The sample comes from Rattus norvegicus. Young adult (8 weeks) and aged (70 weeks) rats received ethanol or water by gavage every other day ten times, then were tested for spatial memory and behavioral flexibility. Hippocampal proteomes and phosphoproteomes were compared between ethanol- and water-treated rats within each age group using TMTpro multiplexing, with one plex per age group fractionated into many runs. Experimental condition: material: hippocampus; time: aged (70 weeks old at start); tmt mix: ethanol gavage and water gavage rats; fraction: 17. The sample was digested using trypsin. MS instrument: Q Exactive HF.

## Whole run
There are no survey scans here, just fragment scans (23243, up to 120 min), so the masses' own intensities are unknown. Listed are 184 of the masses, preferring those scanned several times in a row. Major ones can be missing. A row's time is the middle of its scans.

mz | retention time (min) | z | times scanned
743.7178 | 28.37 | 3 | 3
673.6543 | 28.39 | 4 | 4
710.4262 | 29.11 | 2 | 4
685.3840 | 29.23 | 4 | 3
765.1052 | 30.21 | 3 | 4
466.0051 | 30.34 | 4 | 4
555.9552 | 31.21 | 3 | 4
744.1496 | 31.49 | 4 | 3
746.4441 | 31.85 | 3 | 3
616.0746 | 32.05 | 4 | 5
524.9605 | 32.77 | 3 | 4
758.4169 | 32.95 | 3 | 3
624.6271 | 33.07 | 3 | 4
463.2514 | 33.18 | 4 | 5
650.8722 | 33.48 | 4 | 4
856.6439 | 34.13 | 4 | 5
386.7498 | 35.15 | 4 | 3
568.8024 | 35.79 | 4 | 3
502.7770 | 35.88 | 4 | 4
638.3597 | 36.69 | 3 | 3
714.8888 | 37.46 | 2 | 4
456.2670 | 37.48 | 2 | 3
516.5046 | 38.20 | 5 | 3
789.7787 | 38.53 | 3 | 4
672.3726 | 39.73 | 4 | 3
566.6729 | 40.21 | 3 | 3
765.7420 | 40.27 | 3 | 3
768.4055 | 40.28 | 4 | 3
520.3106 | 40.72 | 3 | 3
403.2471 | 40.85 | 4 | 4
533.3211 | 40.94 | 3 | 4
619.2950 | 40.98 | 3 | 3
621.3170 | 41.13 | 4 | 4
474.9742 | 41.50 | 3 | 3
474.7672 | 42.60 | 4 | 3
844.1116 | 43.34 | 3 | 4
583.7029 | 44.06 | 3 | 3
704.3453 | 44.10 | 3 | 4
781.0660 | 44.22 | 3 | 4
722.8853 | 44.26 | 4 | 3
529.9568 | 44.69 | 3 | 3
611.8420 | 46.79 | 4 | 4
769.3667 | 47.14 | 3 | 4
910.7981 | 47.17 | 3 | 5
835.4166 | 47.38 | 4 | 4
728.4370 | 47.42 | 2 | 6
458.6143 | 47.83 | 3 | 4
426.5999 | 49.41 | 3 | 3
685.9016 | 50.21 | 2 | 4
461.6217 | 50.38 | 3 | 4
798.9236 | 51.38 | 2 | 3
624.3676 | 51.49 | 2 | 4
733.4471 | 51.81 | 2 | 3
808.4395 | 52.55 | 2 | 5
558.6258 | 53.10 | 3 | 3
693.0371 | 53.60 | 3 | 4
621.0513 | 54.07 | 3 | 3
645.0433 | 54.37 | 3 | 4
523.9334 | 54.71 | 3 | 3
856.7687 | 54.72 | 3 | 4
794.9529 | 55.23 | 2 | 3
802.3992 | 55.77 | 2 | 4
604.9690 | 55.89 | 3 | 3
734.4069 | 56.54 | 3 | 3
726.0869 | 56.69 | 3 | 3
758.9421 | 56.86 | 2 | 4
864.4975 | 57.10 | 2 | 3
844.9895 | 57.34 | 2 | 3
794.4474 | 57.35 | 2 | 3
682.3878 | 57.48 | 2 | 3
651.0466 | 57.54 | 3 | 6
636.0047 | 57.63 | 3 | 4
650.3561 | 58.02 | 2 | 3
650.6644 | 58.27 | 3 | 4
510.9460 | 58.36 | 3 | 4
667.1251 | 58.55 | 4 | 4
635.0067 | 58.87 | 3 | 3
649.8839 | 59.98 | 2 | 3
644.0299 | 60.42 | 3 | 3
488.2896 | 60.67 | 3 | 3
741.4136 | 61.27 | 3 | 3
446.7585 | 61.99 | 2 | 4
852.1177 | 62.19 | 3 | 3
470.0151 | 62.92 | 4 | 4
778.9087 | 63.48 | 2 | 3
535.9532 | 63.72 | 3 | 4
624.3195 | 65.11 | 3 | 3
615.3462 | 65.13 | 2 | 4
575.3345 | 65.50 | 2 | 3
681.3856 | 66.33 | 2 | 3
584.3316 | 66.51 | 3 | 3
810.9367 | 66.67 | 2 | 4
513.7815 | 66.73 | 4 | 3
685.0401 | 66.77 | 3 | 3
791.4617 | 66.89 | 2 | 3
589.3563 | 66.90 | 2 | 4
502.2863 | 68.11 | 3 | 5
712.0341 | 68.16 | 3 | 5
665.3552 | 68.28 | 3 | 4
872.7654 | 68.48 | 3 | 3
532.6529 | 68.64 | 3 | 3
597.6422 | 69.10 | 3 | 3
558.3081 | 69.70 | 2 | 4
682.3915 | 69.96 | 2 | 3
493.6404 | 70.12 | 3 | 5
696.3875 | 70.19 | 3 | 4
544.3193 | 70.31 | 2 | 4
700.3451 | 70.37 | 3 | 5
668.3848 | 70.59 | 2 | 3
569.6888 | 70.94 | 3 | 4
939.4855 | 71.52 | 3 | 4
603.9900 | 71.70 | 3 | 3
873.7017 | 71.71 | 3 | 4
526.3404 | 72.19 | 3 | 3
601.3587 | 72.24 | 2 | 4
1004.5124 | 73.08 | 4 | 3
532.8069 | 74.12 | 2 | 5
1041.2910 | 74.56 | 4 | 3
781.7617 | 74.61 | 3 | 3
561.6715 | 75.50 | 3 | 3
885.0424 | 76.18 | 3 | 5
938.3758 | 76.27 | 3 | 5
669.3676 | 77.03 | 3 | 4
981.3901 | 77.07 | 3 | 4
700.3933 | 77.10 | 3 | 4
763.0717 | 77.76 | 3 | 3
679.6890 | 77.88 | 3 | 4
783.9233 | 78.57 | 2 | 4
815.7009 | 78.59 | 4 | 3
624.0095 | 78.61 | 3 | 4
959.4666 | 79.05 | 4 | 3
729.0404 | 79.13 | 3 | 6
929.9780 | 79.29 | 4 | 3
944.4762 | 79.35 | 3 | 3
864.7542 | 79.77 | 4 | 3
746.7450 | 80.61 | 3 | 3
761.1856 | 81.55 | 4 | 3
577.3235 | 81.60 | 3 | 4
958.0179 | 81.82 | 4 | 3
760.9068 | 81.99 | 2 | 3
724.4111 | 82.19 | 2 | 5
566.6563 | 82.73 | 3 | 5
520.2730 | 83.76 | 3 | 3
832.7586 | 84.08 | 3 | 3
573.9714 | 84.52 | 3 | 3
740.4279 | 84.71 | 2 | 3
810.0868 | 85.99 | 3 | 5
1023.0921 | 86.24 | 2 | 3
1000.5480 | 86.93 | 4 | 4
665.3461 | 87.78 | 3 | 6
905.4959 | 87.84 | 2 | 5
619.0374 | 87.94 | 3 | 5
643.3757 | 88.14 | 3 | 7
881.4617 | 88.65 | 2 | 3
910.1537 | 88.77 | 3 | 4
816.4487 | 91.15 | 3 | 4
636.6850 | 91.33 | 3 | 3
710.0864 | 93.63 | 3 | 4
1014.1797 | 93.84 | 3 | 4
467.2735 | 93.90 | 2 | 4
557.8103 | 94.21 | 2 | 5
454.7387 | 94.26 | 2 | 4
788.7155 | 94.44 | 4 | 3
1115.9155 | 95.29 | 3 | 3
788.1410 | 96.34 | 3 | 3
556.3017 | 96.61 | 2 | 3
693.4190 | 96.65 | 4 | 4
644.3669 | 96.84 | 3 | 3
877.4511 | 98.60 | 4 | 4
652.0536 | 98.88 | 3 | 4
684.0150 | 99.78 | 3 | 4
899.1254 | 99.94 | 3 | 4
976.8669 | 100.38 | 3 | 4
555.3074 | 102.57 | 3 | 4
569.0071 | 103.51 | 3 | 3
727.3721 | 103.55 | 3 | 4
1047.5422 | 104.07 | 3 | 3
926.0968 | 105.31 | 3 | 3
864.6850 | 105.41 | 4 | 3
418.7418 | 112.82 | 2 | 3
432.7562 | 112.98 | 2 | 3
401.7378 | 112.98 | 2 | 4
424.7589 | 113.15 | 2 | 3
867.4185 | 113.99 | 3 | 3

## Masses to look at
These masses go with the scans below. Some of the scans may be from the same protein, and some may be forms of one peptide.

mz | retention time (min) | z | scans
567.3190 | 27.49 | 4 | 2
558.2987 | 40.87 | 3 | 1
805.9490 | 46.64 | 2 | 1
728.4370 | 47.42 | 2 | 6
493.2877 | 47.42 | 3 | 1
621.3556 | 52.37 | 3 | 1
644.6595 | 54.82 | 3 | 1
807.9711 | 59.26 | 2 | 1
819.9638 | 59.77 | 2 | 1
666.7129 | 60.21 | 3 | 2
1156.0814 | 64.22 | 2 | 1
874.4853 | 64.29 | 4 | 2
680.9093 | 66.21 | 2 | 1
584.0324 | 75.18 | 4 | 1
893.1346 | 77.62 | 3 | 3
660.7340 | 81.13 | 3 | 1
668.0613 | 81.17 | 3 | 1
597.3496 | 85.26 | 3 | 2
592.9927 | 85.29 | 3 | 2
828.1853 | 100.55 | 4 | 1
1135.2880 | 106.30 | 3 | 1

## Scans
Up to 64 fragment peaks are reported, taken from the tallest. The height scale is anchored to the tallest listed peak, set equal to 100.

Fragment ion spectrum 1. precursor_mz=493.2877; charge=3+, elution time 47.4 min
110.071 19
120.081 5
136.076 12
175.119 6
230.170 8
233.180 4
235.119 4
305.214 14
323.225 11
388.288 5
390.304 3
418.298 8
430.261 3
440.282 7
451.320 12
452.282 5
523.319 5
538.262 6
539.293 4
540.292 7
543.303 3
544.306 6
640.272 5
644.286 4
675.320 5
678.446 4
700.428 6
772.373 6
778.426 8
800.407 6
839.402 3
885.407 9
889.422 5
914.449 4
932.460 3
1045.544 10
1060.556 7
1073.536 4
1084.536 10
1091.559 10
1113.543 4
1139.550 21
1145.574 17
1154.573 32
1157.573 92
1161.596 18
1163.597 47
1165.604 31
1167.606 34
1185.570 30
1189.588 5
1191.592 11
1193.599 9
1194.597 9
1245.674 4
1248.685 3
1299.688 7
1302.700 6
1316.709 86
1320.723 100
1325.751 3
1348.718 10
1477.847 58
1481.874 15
Call: [TMTpro]-IGSTDNIK[TMTpro] with a sodium ion in place of a proton (+21.982 Da) (unlocalised)
Chance of being right: 0.35
Protein: Microtubule-associated protein 2 (Map2, P15146), if the peptide is right
Interpreted peaks: 1477.847 -> precursor | 305.214 -> cleaved tag | 451.320 -> y1 | 418.298 -> b1 | 1060.556 -> y7 | 800.407 -> b5 | 914.449 -> b6 | 678.446 -> y3 | 390.304 -> a1

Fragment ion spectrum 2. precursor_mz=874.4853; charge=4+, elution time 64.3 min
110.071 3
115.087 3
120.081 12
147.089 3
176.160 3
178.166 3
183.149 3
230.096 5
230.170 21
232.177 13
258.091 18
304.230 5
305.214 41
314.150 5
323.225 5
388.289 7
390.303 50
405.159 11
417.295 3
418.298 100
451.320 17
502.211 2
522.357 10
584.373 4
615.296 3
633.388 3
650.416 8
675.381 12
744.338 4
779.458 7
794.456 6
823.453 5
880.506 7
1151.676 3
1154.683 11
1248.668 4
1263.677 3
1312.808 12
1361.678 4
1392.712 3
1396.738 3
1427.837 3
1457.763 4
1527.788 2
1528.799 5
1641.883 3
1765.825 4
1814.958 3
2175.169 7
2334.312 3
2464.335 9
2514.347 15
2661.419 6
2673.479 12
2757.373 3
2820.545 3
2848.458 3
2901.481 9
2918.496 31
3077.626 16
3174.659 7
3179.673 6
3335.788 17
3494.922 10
Call: [TMTpro]-IPC[Carbamidomethyl]FPIESK[TMTpro]EEEDK[TMTpro]TEQAK[TMTpro]
Chance of being right: 0.99
Protein: Microtubule-associated protein 2 (Map2, P15146)
Interpreted peaks: 418.298 -> b1 | 390.303 -> a1 | 305.214 -> cleaved tag | 258.091 -> internal PC[Carbamidomethyl] | 451.320 -> y1 | 3077.626 -> y18 | 675.381 -> b3 | 2673.479 -> y15 | 1312.808 -> y6 | 120.081 -> imm(F) | 405.159 -> internal PC[Carbamidomethyl]F | 3494.922 -> precursor | 522.357 -> y2 | 650.416 -> y3 | 880.506 -> y5 | 779.458 -> y4 | 230.096 -> internal PC[Carbamidomethyl]-CO | 1248.668 -> b8 | 744.338 -> internal PC[Carbamidomethyl]FPIE | 1427.837 -> y7 | 2820.545 -> y16 | 633.388 -> y3-NH3 | 1814.958 -> y10 | 2334.312 -> y12 | 615.296 -> internal PC[Carbamidomethyl]FPI | 502.211 -> internal PC[Carbamidomethyl]FP

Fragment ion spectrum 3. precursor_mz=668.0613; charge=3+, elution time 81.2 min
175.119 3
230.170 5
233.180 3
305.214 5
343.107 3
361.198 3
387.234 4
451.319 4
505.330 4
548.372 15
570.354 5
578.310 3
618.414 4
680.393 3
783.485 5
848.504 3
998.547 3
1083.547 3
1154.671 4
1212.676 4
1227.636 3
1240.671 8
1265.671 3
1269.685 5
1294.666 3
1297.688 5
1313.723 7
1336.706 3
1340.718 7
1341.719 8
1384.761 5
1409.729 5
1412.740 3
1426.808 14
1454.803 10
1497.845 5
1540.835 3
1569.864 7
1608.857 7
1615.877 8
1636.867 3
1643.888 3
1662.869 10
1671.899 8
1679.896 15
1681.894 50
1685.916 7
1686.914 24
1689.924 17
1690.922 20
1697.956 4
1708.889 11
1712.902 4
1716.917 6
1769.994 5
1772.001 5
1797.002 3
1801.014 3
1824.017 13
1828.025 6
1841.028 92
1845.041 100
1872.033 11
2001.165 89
Call: [TMTpro]-SILTEQLETIPK[TMTpro] + a sodium ion in place of a proton (+21.982 Da) (site open)
Chance of being right: 0.40
Protein: Microtubule-associated protein 2 (Map2, P15146), if the peptide is right
Interpreted peaks: 548.372 -> y2 | 1426.808 -> a10 | 1454.803 -> b10 | 1240.671 -> b8 | 1341.719 -> b9 | 1313.723 -> a9 | 305.214 -> cleaved tag | 1497.845 -> y10 | 1384.761 -> y9 | 1154.671 -> y7 | 451.319 -> y1 | 505.330 -> b2 | 618.414 -> b3 | 1212.676 -> a8 | 848.504 -> b5

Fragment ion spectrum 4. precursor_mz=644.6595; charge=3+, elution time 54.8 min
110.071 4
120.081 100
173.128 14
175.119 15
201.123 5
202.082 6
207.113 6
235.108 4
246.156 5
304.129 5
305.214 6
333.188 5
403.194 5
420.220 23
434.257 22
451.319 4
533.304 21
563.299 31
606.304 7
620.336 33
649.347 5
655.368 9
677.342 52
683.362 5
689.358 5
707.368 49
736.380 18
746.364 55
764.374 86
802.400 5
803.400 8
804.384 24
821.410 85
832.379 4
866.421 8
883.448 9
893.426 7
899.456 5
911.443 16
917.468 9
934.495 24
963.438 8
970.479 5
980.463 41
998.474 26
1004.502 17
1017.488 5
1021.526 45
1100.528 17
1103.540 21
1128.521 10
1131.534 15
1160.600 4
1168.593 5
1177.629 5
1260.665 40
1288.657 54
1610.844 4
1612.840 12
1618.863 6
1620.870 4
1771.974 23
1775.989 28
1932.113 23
Call: [TMTpro]-EENSFSLNSSISSAR
Chance of being right: 0.99
Protein: Microtubule-associated protein 2 (Map2, P15146)
Interpreted peaks: 120.081 -> imm(F) | 764.374 -> b4 | 821.410 -> y8 | 746.364 -> b4-H2O | 677.342 -> b3 | 707.368 -> y7 | 1021.526 -> y10 | 980.463 -> b6-H2O | 620.336 -> y6 | 563.299 -> b2 | 998.474 -> b6 | 934.495 -> y9 | 804.384 -> y8-NH3 | 420.220 -> y4 | 434.257 -> b1 | 533.304 -> y5 | 736.380 -> a4 | 1004.502 -> y10-NH3 | 911.443 -> b5 | 175.119 -> y1 | 173.128 -> internal SL-CO | 883.448 -> a5 | 917.468 -> y9-NH3 | 803.400 -> y8-H2O | 893.426 -> b5-H2O | 202.082 -> internal NS | 207.113 -> internal SF-CO | 305.214 -> cleaved tag | 201.123 -> internal SL | 689.358 -> y7-H2O | 246.156 -> y2 | 333.188 -> y3 | 649.347 -> a3 | 1168.593 -> y11 | 970.479 -> a6 | 403.194 -> y4-NH3 | 235.108 -> internal SF

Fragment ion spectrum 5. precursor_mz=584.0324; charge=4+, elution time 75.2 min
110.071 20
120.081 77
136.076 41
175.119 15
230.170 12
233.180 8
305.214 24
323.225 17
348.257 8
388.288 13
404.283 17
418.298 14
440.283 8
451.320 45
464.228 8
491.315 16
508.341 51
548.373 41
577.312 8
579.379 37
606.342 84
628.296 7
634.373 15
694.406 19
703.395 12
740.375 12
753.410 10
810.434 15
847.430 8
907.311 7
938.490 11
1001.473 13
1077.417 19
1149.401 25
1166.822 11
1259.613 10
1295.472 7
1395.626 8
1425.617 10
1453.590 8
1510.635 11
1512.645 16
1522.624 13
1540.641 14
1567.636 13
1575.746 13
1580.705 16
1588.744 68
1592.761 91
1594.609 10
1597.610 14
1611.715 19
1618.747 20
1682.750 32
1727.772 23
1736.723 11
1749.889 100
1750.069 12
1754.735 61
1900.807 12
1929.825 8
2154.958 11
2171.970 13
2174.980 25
Call: unknown

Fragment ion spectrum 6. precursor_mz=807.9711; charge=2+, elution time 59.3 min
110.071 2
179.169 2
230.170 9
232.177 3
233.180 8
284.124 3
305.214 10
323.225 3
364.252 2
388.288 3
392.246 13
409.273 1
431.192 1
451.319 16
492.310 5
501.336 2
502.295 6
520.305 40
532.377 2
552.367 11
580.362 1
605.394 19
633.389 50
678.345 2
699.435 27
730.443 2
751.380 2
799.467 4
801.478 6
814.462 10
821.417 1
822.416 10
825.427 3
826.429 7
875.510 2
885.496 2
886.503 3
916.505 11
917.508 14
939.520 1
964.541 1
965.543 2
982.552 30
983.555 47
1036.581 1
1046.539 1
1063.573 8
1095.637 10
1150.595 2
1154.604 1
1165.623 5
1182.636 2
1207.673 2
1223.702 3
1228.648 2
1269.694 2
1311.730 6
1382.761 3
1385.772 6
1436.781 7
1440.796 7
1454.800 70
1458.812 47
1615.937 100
Call: [TMTpro]-SQLPADFTK[TMTpro]
Chance of being right: 0.99
Protein: a variant or close relative of Rap guanine nucleotide exchange factor 2 (Rapgef2, F1M386)
Interpreted peaks: 633.389 -> b3 | 520.305 -> b2 | 982.552 -> y6 | 699.435 -> y3 | 605.394 -> a3 | 451.319 -> y1 | 392.246 -> b1 | 916.505 -> b6 | 552.367 -> y2 | 814.462 -> y4 | 305.214 -> cleaved tag | 1095.637 -> y7 | 1063.573 -> b7 | 801.478 -> b5 | 502.295 -> b2-H2O | 492.310 -> a2 | 1223.702 -> y8 | 284.124 -> internal PAD | 364.252 -> a1 | 885.496 -> y5 | 730.443 -> b4 | 1046.539 -> b7-NH3 | 431.192 -> internal PADF | 964.541 -> y6-H2O

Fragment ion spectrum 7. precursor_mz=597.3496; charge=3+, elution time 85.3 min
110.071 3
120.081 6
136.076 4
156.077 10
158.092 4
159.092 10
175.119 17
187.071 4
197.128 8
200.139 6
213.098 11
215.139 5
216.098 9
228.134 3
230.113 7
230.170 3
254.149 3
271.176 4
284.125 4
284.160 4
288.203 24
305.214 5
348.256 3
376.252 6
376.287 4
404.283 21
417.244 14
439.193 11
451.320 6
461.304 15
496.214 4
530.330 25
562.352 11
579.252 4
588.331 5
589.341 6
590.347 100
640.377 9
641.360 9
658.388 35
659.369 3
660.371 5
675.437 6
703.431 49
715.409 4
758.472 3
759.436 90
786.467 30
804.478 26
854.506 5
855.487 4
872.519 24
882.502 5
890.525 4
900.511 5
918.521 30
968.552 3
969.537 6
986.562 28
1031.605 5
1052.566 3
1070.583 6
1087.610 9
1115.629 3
Call: [TMTpro]-VGELTNLTQIELR
Chance of being right: 0.99
Protein: Volume-regulated anion channel subunit LRRC8A (Lrrc8a, Q4V8I7)
Interpreted peaks: 590.347 -> b3 | 759.436 -> y6 | 703.431 -> b4 | 658.388 -> y5 | 918.521 -> b6 | 786.467 -> b5-H2O | 986.562 -> y8 | 804.478 -> b5 | 530.330 -> y4 | 288.203 -> y2 | 872.519 -> y7 | 404.283 -> b1 | 175.119 -> y1 | 461.304 -> b2 | 417.244 -> y3 | 562.352 -> a3 | 1087.610 -> y9 | 640.377 -> y5-H2O | 641.360 -> y5-NH3 | 216.098 -> internal TN | 197.128 -> internal LT-H2O | 230.113 -> internal TQ | 1070.583 -> y9-NH3 | 675.437 -> a4 | 969.537 -> y8-NH3 | 200.139 -> internal NL-CO | 854.506 -> y7-H2O | 900.511 -> b6-H2O | 305.214 -> cleaved tag | 215.139 -> internal LT | 1031.605 -> b7 | 890.525 -> a6 | 271.176 -> y2-NH3 | 855.487 -> y7-NH3 | 187.071 -> internal GE | 158.092 -> y1-NH3 | 376.287 -> a1 | 968.552 -> y8-H2O | 1115.629 -> b8-NH3 | 228.134 -> internal NL

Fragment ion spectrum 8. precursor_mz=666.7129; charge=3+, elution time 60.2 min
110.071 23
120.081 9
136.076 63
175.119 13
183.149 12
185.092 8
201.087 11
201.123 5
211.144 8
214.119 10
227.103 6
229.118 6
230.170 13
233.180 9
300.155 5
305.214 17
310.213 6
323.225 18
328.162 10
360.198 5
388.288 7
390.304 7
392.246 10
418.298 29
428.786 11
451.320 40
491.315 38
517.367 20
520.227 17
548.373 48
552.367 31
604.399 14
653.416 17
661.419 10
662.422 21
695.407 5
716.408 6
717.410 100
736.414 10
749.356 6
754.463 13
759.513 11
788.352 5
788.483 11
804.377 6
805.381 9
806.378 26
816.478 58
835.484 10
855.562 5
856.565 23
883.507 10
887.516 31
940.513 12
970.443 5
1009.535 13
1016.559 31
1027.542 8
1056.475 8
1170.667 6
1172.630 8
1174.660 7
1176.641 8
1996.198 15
Call: [TMTpro]-SVPEVAEVETTTK[TMTpro]
Chance of being right: 0.99
Protein: Microtubule-associated protein 2 (Map2, P15146)
Interpreted peaks: 717.410 -> b4 | 816.478 -> b5 | 451.320 -> y1 | 491.315 -> b2 | 887.516 -> b6 | 1016.559 -> b7 | 552.367 -> y2 | 305.214 -> cleaved tag | 653.416 -> y3 | 754.463 -> y4 | 788.483 -> a5 | 883.507 -> y5 | 392.246 -> b1 | 300.155 -> internal EVA

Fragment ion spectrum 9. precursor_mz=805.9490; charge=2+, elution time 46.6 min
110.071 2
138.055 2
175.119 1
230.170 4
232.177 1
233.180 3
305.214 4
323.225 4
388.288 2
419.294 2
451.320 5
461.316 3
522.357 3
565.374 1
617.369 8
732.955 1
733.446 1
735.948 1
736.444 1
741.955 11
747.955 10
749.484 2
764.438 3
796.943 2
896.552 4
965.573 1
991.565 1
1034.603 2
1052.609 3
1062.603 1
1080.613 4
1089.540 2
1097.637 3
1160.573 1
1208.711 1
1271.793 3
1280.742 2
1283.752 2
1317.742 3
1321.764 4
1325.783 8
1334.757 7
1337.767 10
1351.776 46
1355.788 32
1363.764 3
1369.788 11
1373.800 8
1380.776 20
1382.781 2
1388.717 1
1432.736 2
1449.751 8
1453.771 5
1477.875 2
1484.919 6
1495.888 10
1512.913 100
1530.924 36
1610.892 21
Call: [TMTpro]-RSS[Phospho]FLNAK[TMTpro]
Chance of being right: 0.65
Lower-ranked matches: [TMTpro]-RS[Phospho]SFLNAK[TMTpro], 0.20
Protein: Rap guanine nucleotide exchange factor 2 (Rapgef2, F1M386)
Interpreted peaks, taking the likeliest candidate: 1610.892 -> precursor | 617.369 -> b3-H3PO4 | 451.320 -> y1 | 305.214 -> cleaved tag | 896.552 -> y5 | 461.316 -> b1 | 1052.609 -> y7-H3PO4 | 522.357 -> y2 | 764.438 -> b4-H3PO4 | 796.943 -> precursor-H2O(2+) | 749.484 -> y4 | 1089.540 -> b6 | 991.565 -> b6-H3PO4 | 1062.603 -> b7-H3PO4 | 1160.573 -> b7 | 965.573 -> y6-H3PO4

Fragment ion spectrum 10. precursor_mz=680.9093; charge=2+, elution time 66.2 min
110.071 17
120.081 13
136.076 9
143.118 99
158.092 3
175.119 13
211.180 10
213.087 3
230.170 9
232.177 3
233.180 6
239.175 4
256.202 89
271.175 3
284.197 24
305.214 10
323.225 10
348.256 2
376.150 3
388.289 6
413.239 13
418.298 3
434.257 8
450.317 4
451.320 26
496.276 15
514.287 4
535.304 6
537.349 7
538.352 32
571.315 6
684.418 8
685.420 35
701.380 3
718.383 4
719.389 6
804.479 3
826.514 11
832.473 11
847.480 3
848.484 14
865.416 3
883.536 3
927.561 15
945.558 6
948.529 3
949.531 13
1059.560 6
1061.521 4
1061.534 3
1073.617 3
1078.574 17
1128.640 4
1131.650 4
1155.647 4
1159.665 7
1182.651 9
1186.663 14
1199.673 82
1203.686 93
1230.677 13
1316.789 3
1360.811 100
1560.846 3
Call: [TMTpro]-ETPSLLQLR
Chance of being right: 0.90
Protein: Paladin (Pald1, D3ZCT5)
Interpreted peaks: 1360.811 -> precursor | 927.561 -> y8 | 175.119 -> y1 | 832.473 -> b5 | 826.514 -> y7 | 305.214 -> cleaved tag | 434.257 -> b1 | 945.558 -> b6 | 719.389 -> b4 | 535.304 -> b2 | 1073.617 -> b7 | 158.092 -> y1-NH3 | 701.380 -> b4-H2O | 271.175 -> y2-NH3 | 804.479 -> a5

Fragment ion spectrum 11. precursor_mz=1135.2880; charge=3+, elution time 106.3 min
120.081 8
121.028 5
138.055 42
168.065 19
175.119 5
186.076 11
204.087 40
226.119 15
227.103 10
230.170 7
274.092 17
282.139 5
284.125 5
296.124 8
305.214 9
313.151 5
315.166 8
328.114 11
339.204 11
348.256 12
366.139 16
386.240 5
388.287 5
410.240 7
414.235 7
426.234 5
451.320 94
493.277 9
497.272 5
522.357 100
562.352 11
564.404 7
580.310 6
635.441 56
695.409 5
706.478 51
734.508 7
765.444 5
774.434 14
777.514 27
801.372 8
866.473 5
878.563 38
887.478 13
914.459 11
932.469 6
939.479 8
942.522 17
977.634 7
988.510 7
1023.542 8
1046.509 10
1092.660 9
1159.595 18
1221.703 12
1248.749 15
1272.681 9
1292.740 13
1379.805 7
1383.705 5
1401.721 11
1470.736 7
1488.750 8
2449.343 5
Call: LSNVSSSGSINLLESPQLATLAEDVTAALAK[TMTpro]
Chance of being right: 0.99
Protein: Microtubule-associated protein 2 (Map2, P15146)
Interpreted peaks: 522.357 -> y2 | 451.320 -> y1 | 635.441 -> y3 | 706.478 -> y4 | 878.563 -> y6 | 777.514 -> y5 | 1159.595 -> b12 | 226.119 -> internal PQ | 1292.740 -> y10 | 1221.703 -> y9 | 914.459 -> b10-H2O | 1401.721 -> b14 | 339.204 -> internal PQL | 1046.509 -> b11 | 1092.660 -> y8 | 305.214 -> cleaved tag | 1272.681 -> b13 | 801.372 -> b9-H2O | 1488.750 -> b15 | 315.166 -> b3 | 1470.736 -> b15-H2O | 410.240 -> internal PQLA | 977.634 -> y7 | 414.235 -> b4 | 932.469 -> b10 | 1383.705 -> b14-H2O | 426.234 -> internal SPQL | 386.240 -> a4 | 313.151 -> internal SPQ

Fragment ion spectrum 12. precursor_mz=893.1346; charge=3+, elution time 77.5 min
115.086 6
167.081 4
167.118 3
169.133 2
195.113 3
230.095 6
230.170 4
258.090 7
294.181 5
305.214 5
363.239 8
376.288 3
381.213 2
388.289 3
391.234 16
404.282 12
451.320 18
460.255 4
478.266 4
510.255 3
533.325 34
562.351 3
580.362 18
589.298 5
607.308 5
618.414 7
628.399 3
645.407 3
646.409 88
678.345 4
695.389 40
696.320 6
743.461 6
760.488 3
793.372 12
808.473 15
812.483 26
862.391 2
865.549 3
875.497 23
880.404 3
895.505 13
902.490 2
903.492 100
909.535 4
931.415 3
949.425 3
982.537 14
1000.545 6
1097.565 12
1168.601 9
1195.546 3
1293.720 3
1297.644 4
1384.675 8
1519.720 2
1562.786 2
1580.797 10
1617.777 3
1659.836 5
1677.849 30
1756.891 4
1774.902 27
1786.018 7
Call: [TMTpro]-VEIPC[Carbamidomethyl]PPPVSEADSSIDEK[TMTpro]
Chance of being right: 0.99
Protein: Microtubule-associated protein 2 (Map2, P15146)
Interpreted peaks: 903.492 -> b5 | 646.409 -> b3 | 695.389 -> y3 | 533.325 -> b2 | 1677.849 -> y13 | 1774.902 -> y14 | 875.497 -> a5 | 451.320 -> y1 | 580.362 -> y2 | 391.234 -> internal PPPV | 808.473 -> y4 | 982.537 -> y6 | 895.505 -> y5 | 1097.565 -> y7 | 404.282 -> b1 | 1580.797 -> y12 | 1168.601 -> y8 | 1384.675 -> y10 | 618.414 -> a3 | 258.090 -> internal PC[Carbamidomethyl] | 1000.545 -> b6 | 743.461 -> b4 | 230.095 -> internal PC[Carbamidomethyl]-CO | 607.308 -> internal PPPVSE | 305.214 -> cleaved tag | 1659.836 -> y13-H2O | 294.181 -> internal PPV | 478.266 -> internal PPPVS | 1756.891 -> y14-H2O | 1297.644 -> y9 | 195.113 -> internal PP | 562.351 -> y2-H2O | 628.399 -> b3-H2O | 167.118 -> internal PP-CO | 1293.720 -> b9 | 376.288 -> a1 | 510.255 -> internal PPVSE | 1562.786 -> y12-H2O | 381.213 -> internal PPVS

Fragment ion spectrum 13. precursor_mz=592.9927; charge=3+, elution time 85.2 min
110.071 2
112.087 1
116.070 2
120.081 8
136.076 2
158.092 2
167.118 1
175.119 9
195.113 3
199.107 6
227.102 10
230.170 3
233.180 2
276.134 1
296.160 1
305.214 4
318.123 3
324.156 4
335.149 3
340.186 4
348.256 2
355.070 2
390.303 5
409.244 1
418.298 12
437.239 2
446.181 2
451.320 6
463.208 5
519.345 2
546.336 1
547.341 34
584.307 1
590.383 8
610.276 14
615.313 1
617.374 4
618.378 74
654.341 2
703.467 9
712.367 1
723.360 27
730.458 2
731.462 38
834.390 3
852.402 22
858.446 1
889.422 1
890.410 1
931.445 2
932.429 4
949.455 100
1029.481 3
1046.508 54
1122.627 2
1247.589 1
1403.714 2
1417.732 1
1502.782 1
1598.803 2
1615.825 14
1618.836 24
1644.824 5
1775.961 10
Call: [TMTpro]-IEALPPELFQC[Carbamidomethyl]R
Chance of being right: 0.99
Protein: Volume-regulated anion channel subunit LRRC8A (Lrrc8a, Q4V8I7)
Interpreted peaks: 949.455 -> y7 | 618.378 -> b3 | 1046.508 -> y8 | 731.462 -> b4 | 547.341 -> b2 | 723.360 -> y5 | 852.402 -> y6 | 610.276 -> y4 | 418.298 -> b1 | 227.102 -> internal PE | 175.119 -> y1 | 703.467 -> a4 | 590.383 -> a3 | 120.081 -> imm(F) | 199.107 -> internal PE-CO | 390.303 -> a1 | 463.208 -> y3 | 340.186 -> internal PEL | 305.214 -> cleaved tag | 324.156 -> internal PPE | 932.429 -> y7-NH3 | 834.390 -> y6-H2O | 1029.481 -> y8-NH3 | 318.123 -> y2-NH3 | 335.149 -> y2 | 195.113 -> internal PP | 158.092 -> y1-NH3 | 519.345 -> a2 | 931.445 -> y7-H2O | 446.181 -> y3-NH3 | 437.239 -> internal LPPE | 167.118 -> internal PP-CO | 615.313 -> internal PELFQ | 584.307 -> internal PPELF | 276.134 -> internal FQ | 712.367 -> internal PPELFQ | 112.087 -> imm(R-NH3)

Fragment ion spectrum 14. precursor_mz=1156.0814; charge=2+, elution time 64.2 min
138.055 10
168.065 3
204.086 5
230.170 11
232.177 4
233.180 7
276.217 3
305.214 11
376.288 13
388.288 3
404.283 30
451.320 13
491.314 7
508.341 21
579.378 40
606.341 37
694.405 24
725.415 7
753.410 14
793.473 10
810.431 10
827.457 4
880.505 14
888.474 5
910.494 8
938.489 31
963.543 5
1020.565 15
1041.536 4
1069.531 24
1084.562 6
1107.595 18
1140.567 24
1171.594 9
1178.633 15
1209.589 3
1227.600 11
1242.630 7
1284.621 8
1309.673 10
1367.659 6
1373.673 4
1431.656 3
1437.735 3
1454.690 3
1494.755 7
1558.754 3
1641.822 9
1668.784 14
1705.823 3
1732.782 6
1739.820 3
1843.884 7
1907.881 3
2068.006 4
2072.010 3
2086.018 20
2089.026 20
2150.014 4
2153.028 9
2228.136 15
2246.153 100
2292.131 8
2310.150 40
Call: [TMTpro]-VSDFGQMASGM[Oxidation]SVDAGK[TMTpro]
Chance of being right: 0.99
Protein: Microtubule-associated protein 2 (Map2, P15146)
Interpreted peaks: 579.378 -> y3 | 606.341 -> b3 | 938.489 -> b6 | 404.283 -> b1 | 1069.531 -> b7 | 1140.567 -> b8 | 694.405 -> y4 | 508.341 -> y2 | 1107.595 -> y9-CH4SO | 1020.565 -> y8-CH4SO | 1178.633 -> y10-CH4SO | 880.505 -> y6 | 1668.784 -> b14-CH4SO | 753.410 -> b4 | 451.320 -> y1 | 376.288 -> a1 | 305.214 -> cleaved tag | 1227.600 -> b9 | 810.431 -> b5 | 793.473 -> y5 | 1309.673 -> y11-CH4SO | 1641.822 -> y14-CH4SO | 1171.594 -> y9 | 910.494 -> a6 | 1284.621 -> b10 | 491.314 -> b2 | 725.415 -> a4 | 1242.630 -> y10 | 1494.755 -> y13-CH4SO | 1843.884 -> y16-CH4SO | 1732.782 -> b14 | 1084.562 -> y8 | 1367.659 -> b11-CH4SO | 963.543 -> y7-CH4SO | 1373.673 -> y11 | 1041.536 -> a7 | 1739.820 -> b15-CH4SO | 1454.690 -> b12-CH4SO | 1705.823 -> y14 | 1907.881 -> y16 | 1209.589 -> b9-H2O | 1431.656 -> b11 | 1558.754 -> y13 | 1437.735 -> y12-CH4SO

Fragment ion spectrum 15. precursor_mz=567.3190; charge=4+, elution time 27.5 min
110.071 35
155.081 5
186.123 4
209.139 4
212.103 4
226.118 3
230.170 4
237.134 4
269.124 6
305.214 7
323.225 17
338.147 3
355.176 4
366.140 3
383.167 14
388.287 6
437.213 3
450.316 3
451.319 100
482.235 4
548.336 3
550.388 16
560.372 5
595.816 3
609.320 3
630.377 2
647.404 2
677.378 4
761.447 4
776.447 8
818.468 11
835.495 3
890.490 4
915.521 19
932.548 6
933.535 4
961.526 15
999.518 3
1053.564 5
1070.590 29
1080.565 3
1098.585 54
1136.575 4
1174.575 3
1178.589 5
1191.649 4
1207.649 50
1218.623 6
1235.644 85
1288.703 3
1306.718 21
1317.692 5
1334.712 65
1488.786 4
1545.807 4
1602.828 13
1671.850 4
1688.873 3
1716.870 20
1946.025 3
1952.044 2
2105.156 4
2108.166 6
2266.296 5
Call: [TMTpro]-VGSLDNAHHVPGGGNVK[TMTpro]
Chance of being right: 0.99
Protein: Microtubule-associated protein 2 (Map2, P15146)
Interpreted peaks: 451.319 -> y1 | 1235.644 -> b9 | 1334.712 -> b10 | 1098.585 -> b8 | 1207.649 -> a9 | 110.071 -> imm(H) | 1070.590 -> a8 | 1306.718 -> a10 | 1716.870 -> b15 | 915.521 -> y7-NH3 | 550.388 -> y2 | 961.526 -> b7 | 383.167 -> internal PGGGN | 1602.828 -> b14 | 818.468 -> y6-NH3 | 776.447 -> b5 | 305.214 -> cleaved tag | 932.548 -> y7 | 269.124 -> internal PGGG | 1218.623 -> b9-NH3 | 155.081 -> internal PG | 1317.692 -> b10-NH3 | 1545.807 -> b13 | 761.447 -> y5-NH3 | 209.139 -> internal HV-CO | 933.535 -> a7 | 890.490 -> b6 | 212.103 -> internal PGG | 237.134 -> internal HV | 482.235 -> internal PGGGNV | 1488.786 -> b12 | 1288.703 -> y10-NH3 | 1080.565 -> b8-H2O | 1688.873 -> a15 | 548.336 -> b3 | 609.320 -> b9-H2O(2+) | 835.495 -> y6 | 647.404 -> y3-NH3

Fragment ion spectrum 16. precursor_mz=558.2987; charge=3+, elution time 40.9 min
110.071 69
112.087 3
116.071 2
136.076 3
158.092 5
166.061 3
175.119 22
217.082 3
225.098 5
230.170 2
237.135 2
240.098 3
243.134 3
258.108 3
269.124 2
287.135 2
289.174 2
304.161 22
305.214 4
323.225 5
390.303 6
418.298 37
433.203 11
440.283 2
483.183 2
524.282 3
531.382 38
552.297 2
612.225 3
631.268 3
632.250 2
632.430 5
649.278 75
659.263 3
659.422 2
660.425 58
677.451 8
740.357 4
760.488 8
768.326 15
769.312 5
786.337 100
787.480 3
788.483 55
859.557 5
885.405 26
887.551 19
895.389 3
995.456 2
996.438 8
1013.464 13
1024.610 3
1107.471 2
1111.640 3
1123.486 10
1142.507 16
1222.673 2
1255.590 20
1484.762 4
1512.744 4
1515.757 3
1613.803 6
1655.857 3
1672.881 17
Call: [TMTpro]-LLEQVHSEEER
Chance of being right: 0.99
Protein: B box and SPRY domain-containing protein (Bspry, Q6P6S3)
Interpreted peaks: 786.337 -> y6 | 649.278 -> y5 | 110.071 -> imm(H) | 660.425 -> b3 | 788.483 -> b4 | 531.382 -> b2 | 418.298 -> b1 | 885.405 -> y7 | 175.119 -> y1 | 304.161 -> y2 | 1255.590 -> y10 | 887.551 -> b5 | 1672.881 -> precursor | 1142.507 -> y9 | 768.326 -> y6-H2O | 1013.464 -> y8 | 433.203 -> y3 | 996.438 -> y8-NH3 | 760.488 -> a4 | 390.303 -> a1 | 859.557 -> a5 | 632.430 -> a3 | 769.312 -> y6-NH3 | 158.092 -> y1-NH3 | 225.098 -> internal HS | 305.214 -> cleaved tag | 1024.610 -> b6 | 631.268 -> y5-H2O | 112.087 -> imm(R-NH3) | 243.134 -> internal LE | 240.098 -> internal EQ-H2O | 1111.640 -> b7 | 217.082 -> internal SE | 258.108 -> internal EQ | 1222.673 -> b8-H2O | 237.135 -> internal VH | 552.297 -> precursor-H2O(3+) | 632.250 -> y5-NH3 | 995.456 -> y8-H2O | 483.183 -> internal HSEE | 287.135 -> y2-NH3

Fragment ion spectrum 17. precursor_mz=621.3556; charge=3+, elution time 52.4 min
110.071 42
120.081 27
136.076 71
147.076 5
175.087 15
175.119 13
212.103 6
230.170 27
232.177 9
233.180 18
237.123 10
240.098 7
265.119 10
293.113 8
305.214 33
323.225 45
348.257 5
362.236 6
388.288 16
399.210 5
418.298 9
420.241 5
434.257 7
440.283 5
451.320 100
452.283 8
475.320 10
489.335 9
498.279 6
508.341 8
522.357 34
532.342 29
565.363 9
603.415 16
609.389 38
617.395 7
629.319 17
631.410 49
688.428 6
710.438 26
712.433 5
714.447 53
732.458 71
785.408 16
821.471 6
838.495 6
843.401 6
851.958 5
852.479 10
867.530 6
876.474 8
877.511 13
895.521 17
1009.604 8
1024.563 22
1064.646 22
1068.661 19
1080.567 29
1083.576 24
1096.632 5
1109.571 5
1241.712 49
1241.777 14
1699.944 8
Call: [TMTpro]-GLGVTYEQTSAK[TMTpro]
Chance of being right: 0.99
Protein: Microtubule-associated protein 2 (Map2, P15146)
Interpreted peaks: 451.320 -> y1 | 136.076 -> imm(Y) | 732.458 -> b5 | 714.447 -> b5-H2O | 631.410 -> b4 | 609.389 -> y3 | 522.357 -> y2 | 305.214 -> cleaved tag | 532.342 -> b3 | 710.438 -> y4 | 1024.563 -> b7 | 895.521 -> b6 | 603.415 -> a4 | 877.511 -> b6-H2O | 475.320 -> b2 | 265.119 -> internal TY | 237.123 -> internal TY-CO | 293.113 -> internal YE | 821.471 -> y5-NH3 | 867.530 -> a6 | 838.495 -> y5 | 362.236 -> b1

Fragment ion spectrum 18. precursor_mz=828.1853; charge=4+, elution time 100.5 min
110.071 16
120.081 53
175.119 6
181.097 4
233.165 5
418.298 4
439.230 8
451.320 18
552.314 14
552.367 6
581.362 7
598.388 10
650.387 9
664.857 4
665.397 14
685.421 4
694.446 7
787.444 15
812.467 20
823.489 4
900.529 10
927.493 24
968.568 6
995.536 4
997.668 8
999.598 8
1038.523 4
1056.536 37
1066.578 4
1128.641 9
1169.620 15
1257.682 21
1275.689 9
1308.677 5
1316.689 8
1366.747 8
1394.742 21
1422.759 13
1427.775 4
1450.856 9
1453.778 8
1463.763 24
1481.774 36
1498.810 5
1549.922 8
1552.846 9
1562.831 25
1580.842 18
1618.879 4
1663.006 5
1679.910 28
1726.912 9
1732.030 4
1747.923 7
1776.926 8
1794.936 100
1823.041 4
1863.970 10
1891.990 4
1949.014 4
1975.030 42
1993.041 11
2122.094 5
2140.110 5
Call: [TMTpro]-LTMHLVEEHSVVDPTFIEDFLLTYR at M+1
Chance of being right: 0.99
Protein: Rap guanine nucleotide exchange factor 2 (Rapgef2, F1M386)
Interpreted peaks: 1794.936 -> b13 | 120.081 -> imm(F) | 1975.030 -> b15-H2O | 1056.536 -> y8 | 1481.774 -> b10 | 1679.910 -> b12 | 1562.831 -> b11-H2O | 927.493 -> y7 | 1463.763 -> b10-H2O | 1257.682 -> b8 | 1394.742 -> b9 | 812.467 -> y6 | 1580.842 -> b11 | 110.071 -> imm(H) | 1169.620 -> y9 | 787.444 -> b4 | 665.397 -> y5 | 552.314 -> y4 | 1993.041 -> b15 | 900.529 -> b5 | 650.387 -> b3 | 1128.641 -> b7 | 1552.846 -> a11 | 1776.926 -> b13-H2O | 1316.689 -> y10 | 1366.747 -> a9 | 439.230 -> y3 | 1453.778 -> a10 | 999.598 -> b6 | 175.119 -> y1 | 2140.110 -> b16 | 2122.094 -> b16-H2O | 1038.523 -> y8-H2O | 1891.990 -> b14 | 418.298 -> b1

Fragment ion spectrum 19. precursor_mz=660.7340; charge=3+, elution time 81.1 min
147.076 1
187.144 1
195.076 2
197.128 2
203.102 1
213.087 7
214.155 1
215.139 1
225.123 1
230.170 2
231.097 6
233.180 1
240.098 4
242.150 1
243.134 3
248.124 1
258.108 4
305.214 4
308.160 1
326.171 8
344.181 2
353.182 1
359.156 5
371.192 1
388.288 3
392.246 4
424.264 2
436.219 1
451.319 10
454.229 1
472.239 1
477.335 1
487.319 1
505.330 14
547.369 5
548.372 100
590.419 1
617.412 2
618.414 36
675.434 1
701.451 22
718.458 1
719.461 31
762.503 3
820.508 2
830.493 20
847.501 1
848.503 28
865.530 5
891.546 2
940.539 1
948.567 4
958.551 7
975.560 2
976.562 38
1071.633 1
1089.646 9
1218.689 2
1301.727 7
Call: [TMTpro]-SILTEQLETIPK[TMTpro]
Chance of being right: 0.99
Protein: Microtubule-associated protein 2 (Map2, P15146)
Interpreted peaks: 548.372 -> y2 | 976.562 -> b6 | 618.414 -> b3 | 719.461 -> b4 | 848.503 -> b5 | 701.451 -> b4-H2O | 830.493 -> b5-H2O | 505.330 -> b2 | 451.319 -> y1 | 1089.646 -> b7 | 326.171 -> internal LTE-H2O | 958.551 -> b6-H2O | 1301.727 -> b9-H2O | 213.087 -> internal TE-H2O | 231.097 -> internal TE | 359.156 -> internal TEQ | 392.246 -> b1 | 240.098 -> internal EQ-H2O | 258.108 -> internal EQ | 305.214 -> cleaved tag | 948.567 -> a6 | 762.503 -> y4 | 243.134 -> internal LE | 197.128 -> internal LT-H2O | 820.508 -> a5 | 1218.689 -> b8 | 891.546 -> y5 | 344.181 -> internal LTE | 215.139 -> internal LT | 203.102 -> internal TE-CO | 590.419 -> a3 | 1071.633 -> b7-H2O | 214.155 -> internal QL-CO | 477.335 -> a2 | 487.319 -> b2-H2O | 187.144 -> internal LT-CO | 225.123 -> internal LE-H2O | 353.182 -> internal EQL-H2O | 371.192 -> internal EQL | 472.239 -> internal LTEQ | 242.150 -> internal QL

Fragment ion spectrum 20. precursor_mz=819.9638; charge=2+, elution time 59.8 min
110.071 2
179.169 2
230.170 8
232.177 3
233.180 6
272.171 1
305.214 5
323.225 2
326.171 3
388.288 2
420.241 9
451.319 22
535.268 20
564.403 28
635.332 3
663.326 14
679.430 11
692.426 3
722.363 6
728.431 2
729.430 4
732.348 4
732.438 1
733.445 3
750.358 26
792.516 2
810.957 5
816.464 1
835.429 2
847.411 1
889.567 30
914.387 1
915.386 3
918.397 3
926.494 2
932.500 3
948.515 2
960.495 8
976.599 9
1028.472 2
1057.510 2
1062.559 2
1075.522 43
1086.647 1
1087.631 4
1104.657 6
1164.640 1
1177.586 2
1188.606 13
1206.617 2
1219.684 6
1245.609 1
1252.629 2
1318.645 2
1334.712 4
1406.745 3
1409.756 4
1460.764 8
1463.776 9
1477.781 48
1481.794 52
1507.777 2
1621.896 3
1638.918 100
Call: [TMTpro]-DDQSPLDIK[TMTpro]
Chance of being right: 0.99
Protein: Microtubule-associated protein 2 (Map2, P15146)
Interpreted peaks: 1638.918 -> precursor | 1075.522 -> b7 | 889.567 -> y5 | 564.403 -> y2 | 750.358 -> b4 | 451.319 -> y1 | 535.268 -> b2 | 663.326 -> b3 | 1188.606 -> b8 | 679.430 -> y3 | 420.241 -> b1 | 976.599 -> y6 | 960.495 -> b6 | 722.363 -> a4 | 1104.657 -> y7 | 1219.684 -> y8 | 305.214 -> cleaved tag | 810.957 -> precursor-H2O(2+) | 1087.631 -> y7-NH3 | 732.348 -> b4-H2O | 932.500 -> a6 | 635.332 -> a3 | 326.171 -> internal PLD | 1057.510 -> b7-H2O | 792.516 -> y4 | 847.411 -> b5 | 1086.647 -> y7-H2O

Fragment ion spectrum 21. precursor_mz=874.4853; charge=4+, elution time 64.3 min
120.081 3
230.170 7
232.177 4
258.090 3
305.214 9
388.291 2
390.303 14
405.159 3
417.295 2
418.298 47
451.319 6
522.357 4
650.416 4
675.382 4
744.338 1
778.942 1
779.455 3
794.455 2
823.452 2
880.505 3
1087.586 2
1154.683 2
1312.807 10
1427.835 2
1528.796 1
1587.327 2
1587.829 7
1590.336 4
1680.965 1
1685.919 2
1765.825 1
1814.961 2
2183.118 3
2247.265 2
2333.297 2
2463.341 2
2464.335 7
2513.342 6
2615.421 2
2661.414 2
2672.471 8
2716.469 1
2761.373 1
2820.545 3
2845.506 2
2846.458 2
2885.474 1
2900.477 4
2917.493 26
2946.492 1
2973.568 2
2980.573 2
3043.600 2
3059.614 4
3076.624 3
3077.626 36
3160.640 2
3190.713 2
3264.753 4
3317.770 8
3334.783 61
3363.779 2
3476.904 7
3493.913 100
The same precursor as scan 2 and at about the same time. Recurring here: scan 2's y3, y4, y5, y6, y7, y10, y16 and y18.
Call: [TMTpro]-IPC[Carbamidomethyl]FPIESK[TMTpro]EEEDK[TMTpro]TEQAK[TMTpro]
Chance of being right: 0.99
Protein: Microtubule-associated protein 2 (Map2, P15146)
Interpreted peaks: 418.298 -> b1 | 3077.626 -> y18 | 390.303 -> a1 | 1312.807 -> y6 | 305.214 -> cleaved tag | 451.319 -> y1 | 522.357 -> y2 | 675.382 -> b3 | 650.416 -> y3 | 3059.614 -> y18-H2O | 120.081 -> imm(F) | 2820.545 -> y16 | 779.455 -> y4 | 405.159 -> internal PC[Carbamidomethyl]F | 2183.118 -> b13 | 880.505 -> y5 | 1427.835 -> y7 | 1814.961 -> y10 | 1685.919 -> y9 | 2845.506 -> b16 | 2463.341 -> y13 | 2973.568 -> b17 | 2980.573 -> y17 | 2615.421 -> b14 | 2247.265 -> y11 | 1680.965 -> b9 | 778.942 -> y8(2+) | 2716.469 -> b15 | 744.338 -> internal PC[Carbamidomethyl]FPIE

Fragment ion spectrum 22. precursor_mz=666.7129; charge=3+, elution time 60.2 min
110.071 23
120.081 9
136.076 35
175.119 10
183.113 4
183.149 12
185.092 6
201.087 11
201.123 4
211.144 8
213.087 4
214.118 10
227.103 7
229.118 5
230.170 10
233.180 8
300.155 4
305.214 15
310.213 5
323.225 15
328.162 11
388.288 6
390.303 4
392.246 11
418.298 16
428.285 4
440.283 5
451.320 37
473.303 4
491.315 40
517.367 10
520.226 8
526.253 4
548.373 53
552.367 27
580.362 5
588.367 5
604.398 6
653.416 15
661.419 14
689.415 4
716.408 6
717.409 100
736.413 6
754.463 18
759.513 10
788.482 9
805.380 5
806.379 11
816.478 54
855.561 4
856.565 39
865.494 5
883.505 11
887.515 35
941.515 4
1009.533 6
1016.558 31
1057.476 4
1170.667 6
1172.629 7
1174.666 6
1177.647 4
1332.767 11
Same precursor as scan 8 and at about the same time. Shared peaks include that scan's b5, b6, b7, y1, y2, y3, y4 and y5.
Call: [TMTpro]-SVPEVAEVETTTK[TMTpro]
Chance of being right: 0.99
Protein: Microtubule-associated protein 2 (Map2, P15146)
Interpreted peaks: 717.409 -> b4 | 816.478 -> b5 | 491.315 -> b2 | 451.320 -> y1 | 887.515 -> b6 | 1016.558 -> b7 | 552.367 -> y2 | 754.463 -> y4 | 653.416 -> y3 | 305.214 -> cleaved tag | 392.246 -> b1 | 883.505 -> y5 | 201.087 -> internal AE | 788.482 -> a5 | 227.103 -> internal PE | 588.367 -> b3 | 229.118 -> internal EV | 865.494 -> y5-H2O | 201.123 -> internal EV-CO | 473.303 -> b2-H2O | 300.155 -> internal EVA | 689.415 -> a4 | 526.253 -> internal PEVAE

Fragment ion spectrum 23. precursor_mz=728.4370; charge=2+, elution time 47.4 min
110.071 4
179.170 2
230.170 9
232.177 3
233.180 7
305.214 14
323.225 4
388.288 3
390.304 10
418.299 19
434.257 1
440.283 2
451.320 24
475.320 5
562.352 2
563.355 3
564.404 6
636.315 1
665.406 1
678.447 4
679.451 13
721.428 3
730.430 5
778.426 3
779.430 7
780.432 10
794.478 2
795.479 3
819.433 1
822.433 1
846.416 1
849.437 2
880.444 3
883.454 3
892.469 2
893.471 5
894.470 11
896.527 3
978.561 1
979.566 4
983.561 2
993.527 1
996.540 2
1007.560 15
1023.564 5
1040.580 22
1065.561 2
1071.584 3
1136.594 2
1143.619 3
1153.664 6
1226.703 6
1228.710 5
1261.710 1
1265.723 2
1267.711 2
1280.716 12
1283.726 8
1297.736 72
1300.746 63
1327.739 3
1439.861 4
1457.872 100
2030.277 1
Call: [TMTpro]-IGSTDNIK[TMTpro]
Chance of being right: 0.90
Protein: Microtubule-associated protein 2 (Map2, P15146)
Interpreted peaks: 451.320 -> y1 | 418.299 -> b1 | 305.214 -> cleaved tag | 390.304 -> a1 | 564.404 -> y2 | 475.320 -> b2 | 678.447 -> y3 | 778.426 -> b5 | 892.469 -> b6 | 562.352 -> b3

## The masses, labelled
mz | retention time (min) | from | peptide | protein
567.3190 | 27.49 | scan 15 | [TMTpro]-VGSLDNAHHVPGGGNVK[TMTpro] | Map2
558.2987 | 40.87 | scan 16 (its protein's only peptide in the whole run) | [TMTpro]-LLEQVHSEEER | Bspry (rests on one peptide)
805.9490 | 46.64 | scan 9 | [TMTpro]-RSS[Phospho]FLNAK[TMTpro] (site uncertain) | Rapgef2
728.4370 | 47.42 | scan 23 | [TMTpro]-IGSTDNIK[TMTpro] | Map2
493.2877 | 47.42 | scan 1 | [TMTpro]-IGSTDNIK[TMTpro], carrying a sodium ion in place of a proton (+21.982 Da) at an undetermined site (only a guess) | Map2, if the peptide is right
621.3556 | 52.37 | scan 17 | [TMTpro]-GLGVTYEQTSAK[TMTpro] | Map2
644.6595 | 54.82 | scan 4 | [TMTpro]-EENSFSLNSSISSAR | Map2
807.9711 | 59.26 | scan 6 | [TMTpro]-SQLPADFTK[TMTpro] | a variant or close relative of Rapgef2
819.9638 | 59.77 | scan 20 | [TMTpro]-DDQSPLDIK[TMTpro] | Map2
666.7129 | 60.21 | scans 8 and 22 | [TMTpro]-SVPEVAEVETTTK[TMTpro] | Map2
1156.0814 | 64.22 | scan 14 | [TMTpro]-VSDFGQMASGM[Oxidation]SVDAGK[TMTpro] | Map2
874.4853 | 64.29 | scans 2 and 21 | [TMTpro]-IPC[Carbamidomethyl]FPIESK[TMTpro]EEEDK[TMTpro]TEQAK[TMTpro] | Map2
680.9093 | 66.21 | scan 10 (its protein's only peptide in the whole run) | [TMTpro]-ETPSLLQLR | Pald1 (rests on one peptide)
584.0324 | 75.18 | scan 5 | unlabelled | -
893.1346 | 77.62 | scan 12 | [TMTpro]-VEIPC[Carbamidomethyl]PPPVSEADSSIDEK[TMTpro] | Map2
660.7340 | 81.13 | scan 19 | [TMTpro]-SILTEQLETIPK[TMTpro] | Map2
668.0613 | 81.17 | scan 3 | [TMTpro]-SILTEQLETIPK[TMTpro] and a sodium ion in place of a proton (+21.982 Da), position not fixed by the fragments (only a guess) | Map2, if the peptide is right
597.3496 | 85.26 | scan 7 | [TMTpro]-VGELTNLTQIELR | Lrrc8a
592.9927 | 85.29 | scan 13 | [TMTpro]-IEALPPELFQC[Carbamidomethyl]R | Lrrc8a
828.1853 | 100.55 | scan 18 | [TMTpro]-LTMHLVEEHSVVDPTFIEDFLLTYR at M+1 | Rapgef2
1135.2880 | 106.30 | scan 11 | LSNVSSSGSINLLESPQLATLAEDVTAALAK[TMTpro] | Map2

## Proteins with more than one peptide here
- Scans 2, 4, 8, 11, 12, 14, 15, 17, 19, 20, 21, 22 and 23: 11 peptides of Microtubule-associated protein 2 (Map2, P15146). These scans cover residues 759-777, 994-1005, 1024-1036, 1048-1073, 1178-1196, 1404-1415, 1566-1580, 1680-1687, 1774-1790 and 1828-1858 of its 1861 residues. Scans 1 and 3 may belong here too.
- Scans 6, 9 and 18: 3 peptides of Rap guanine nucleotide exchange factor 2 (Rapgef2, F1M386) or of its close relatives.
- Scans 7 and 13: 2 peptides of Volume-regulated anion channel subunit LRRC8A (Lrrc8a, Q4V8I7). These scans cover residues 720-731 and 750-762 of its 810 residues.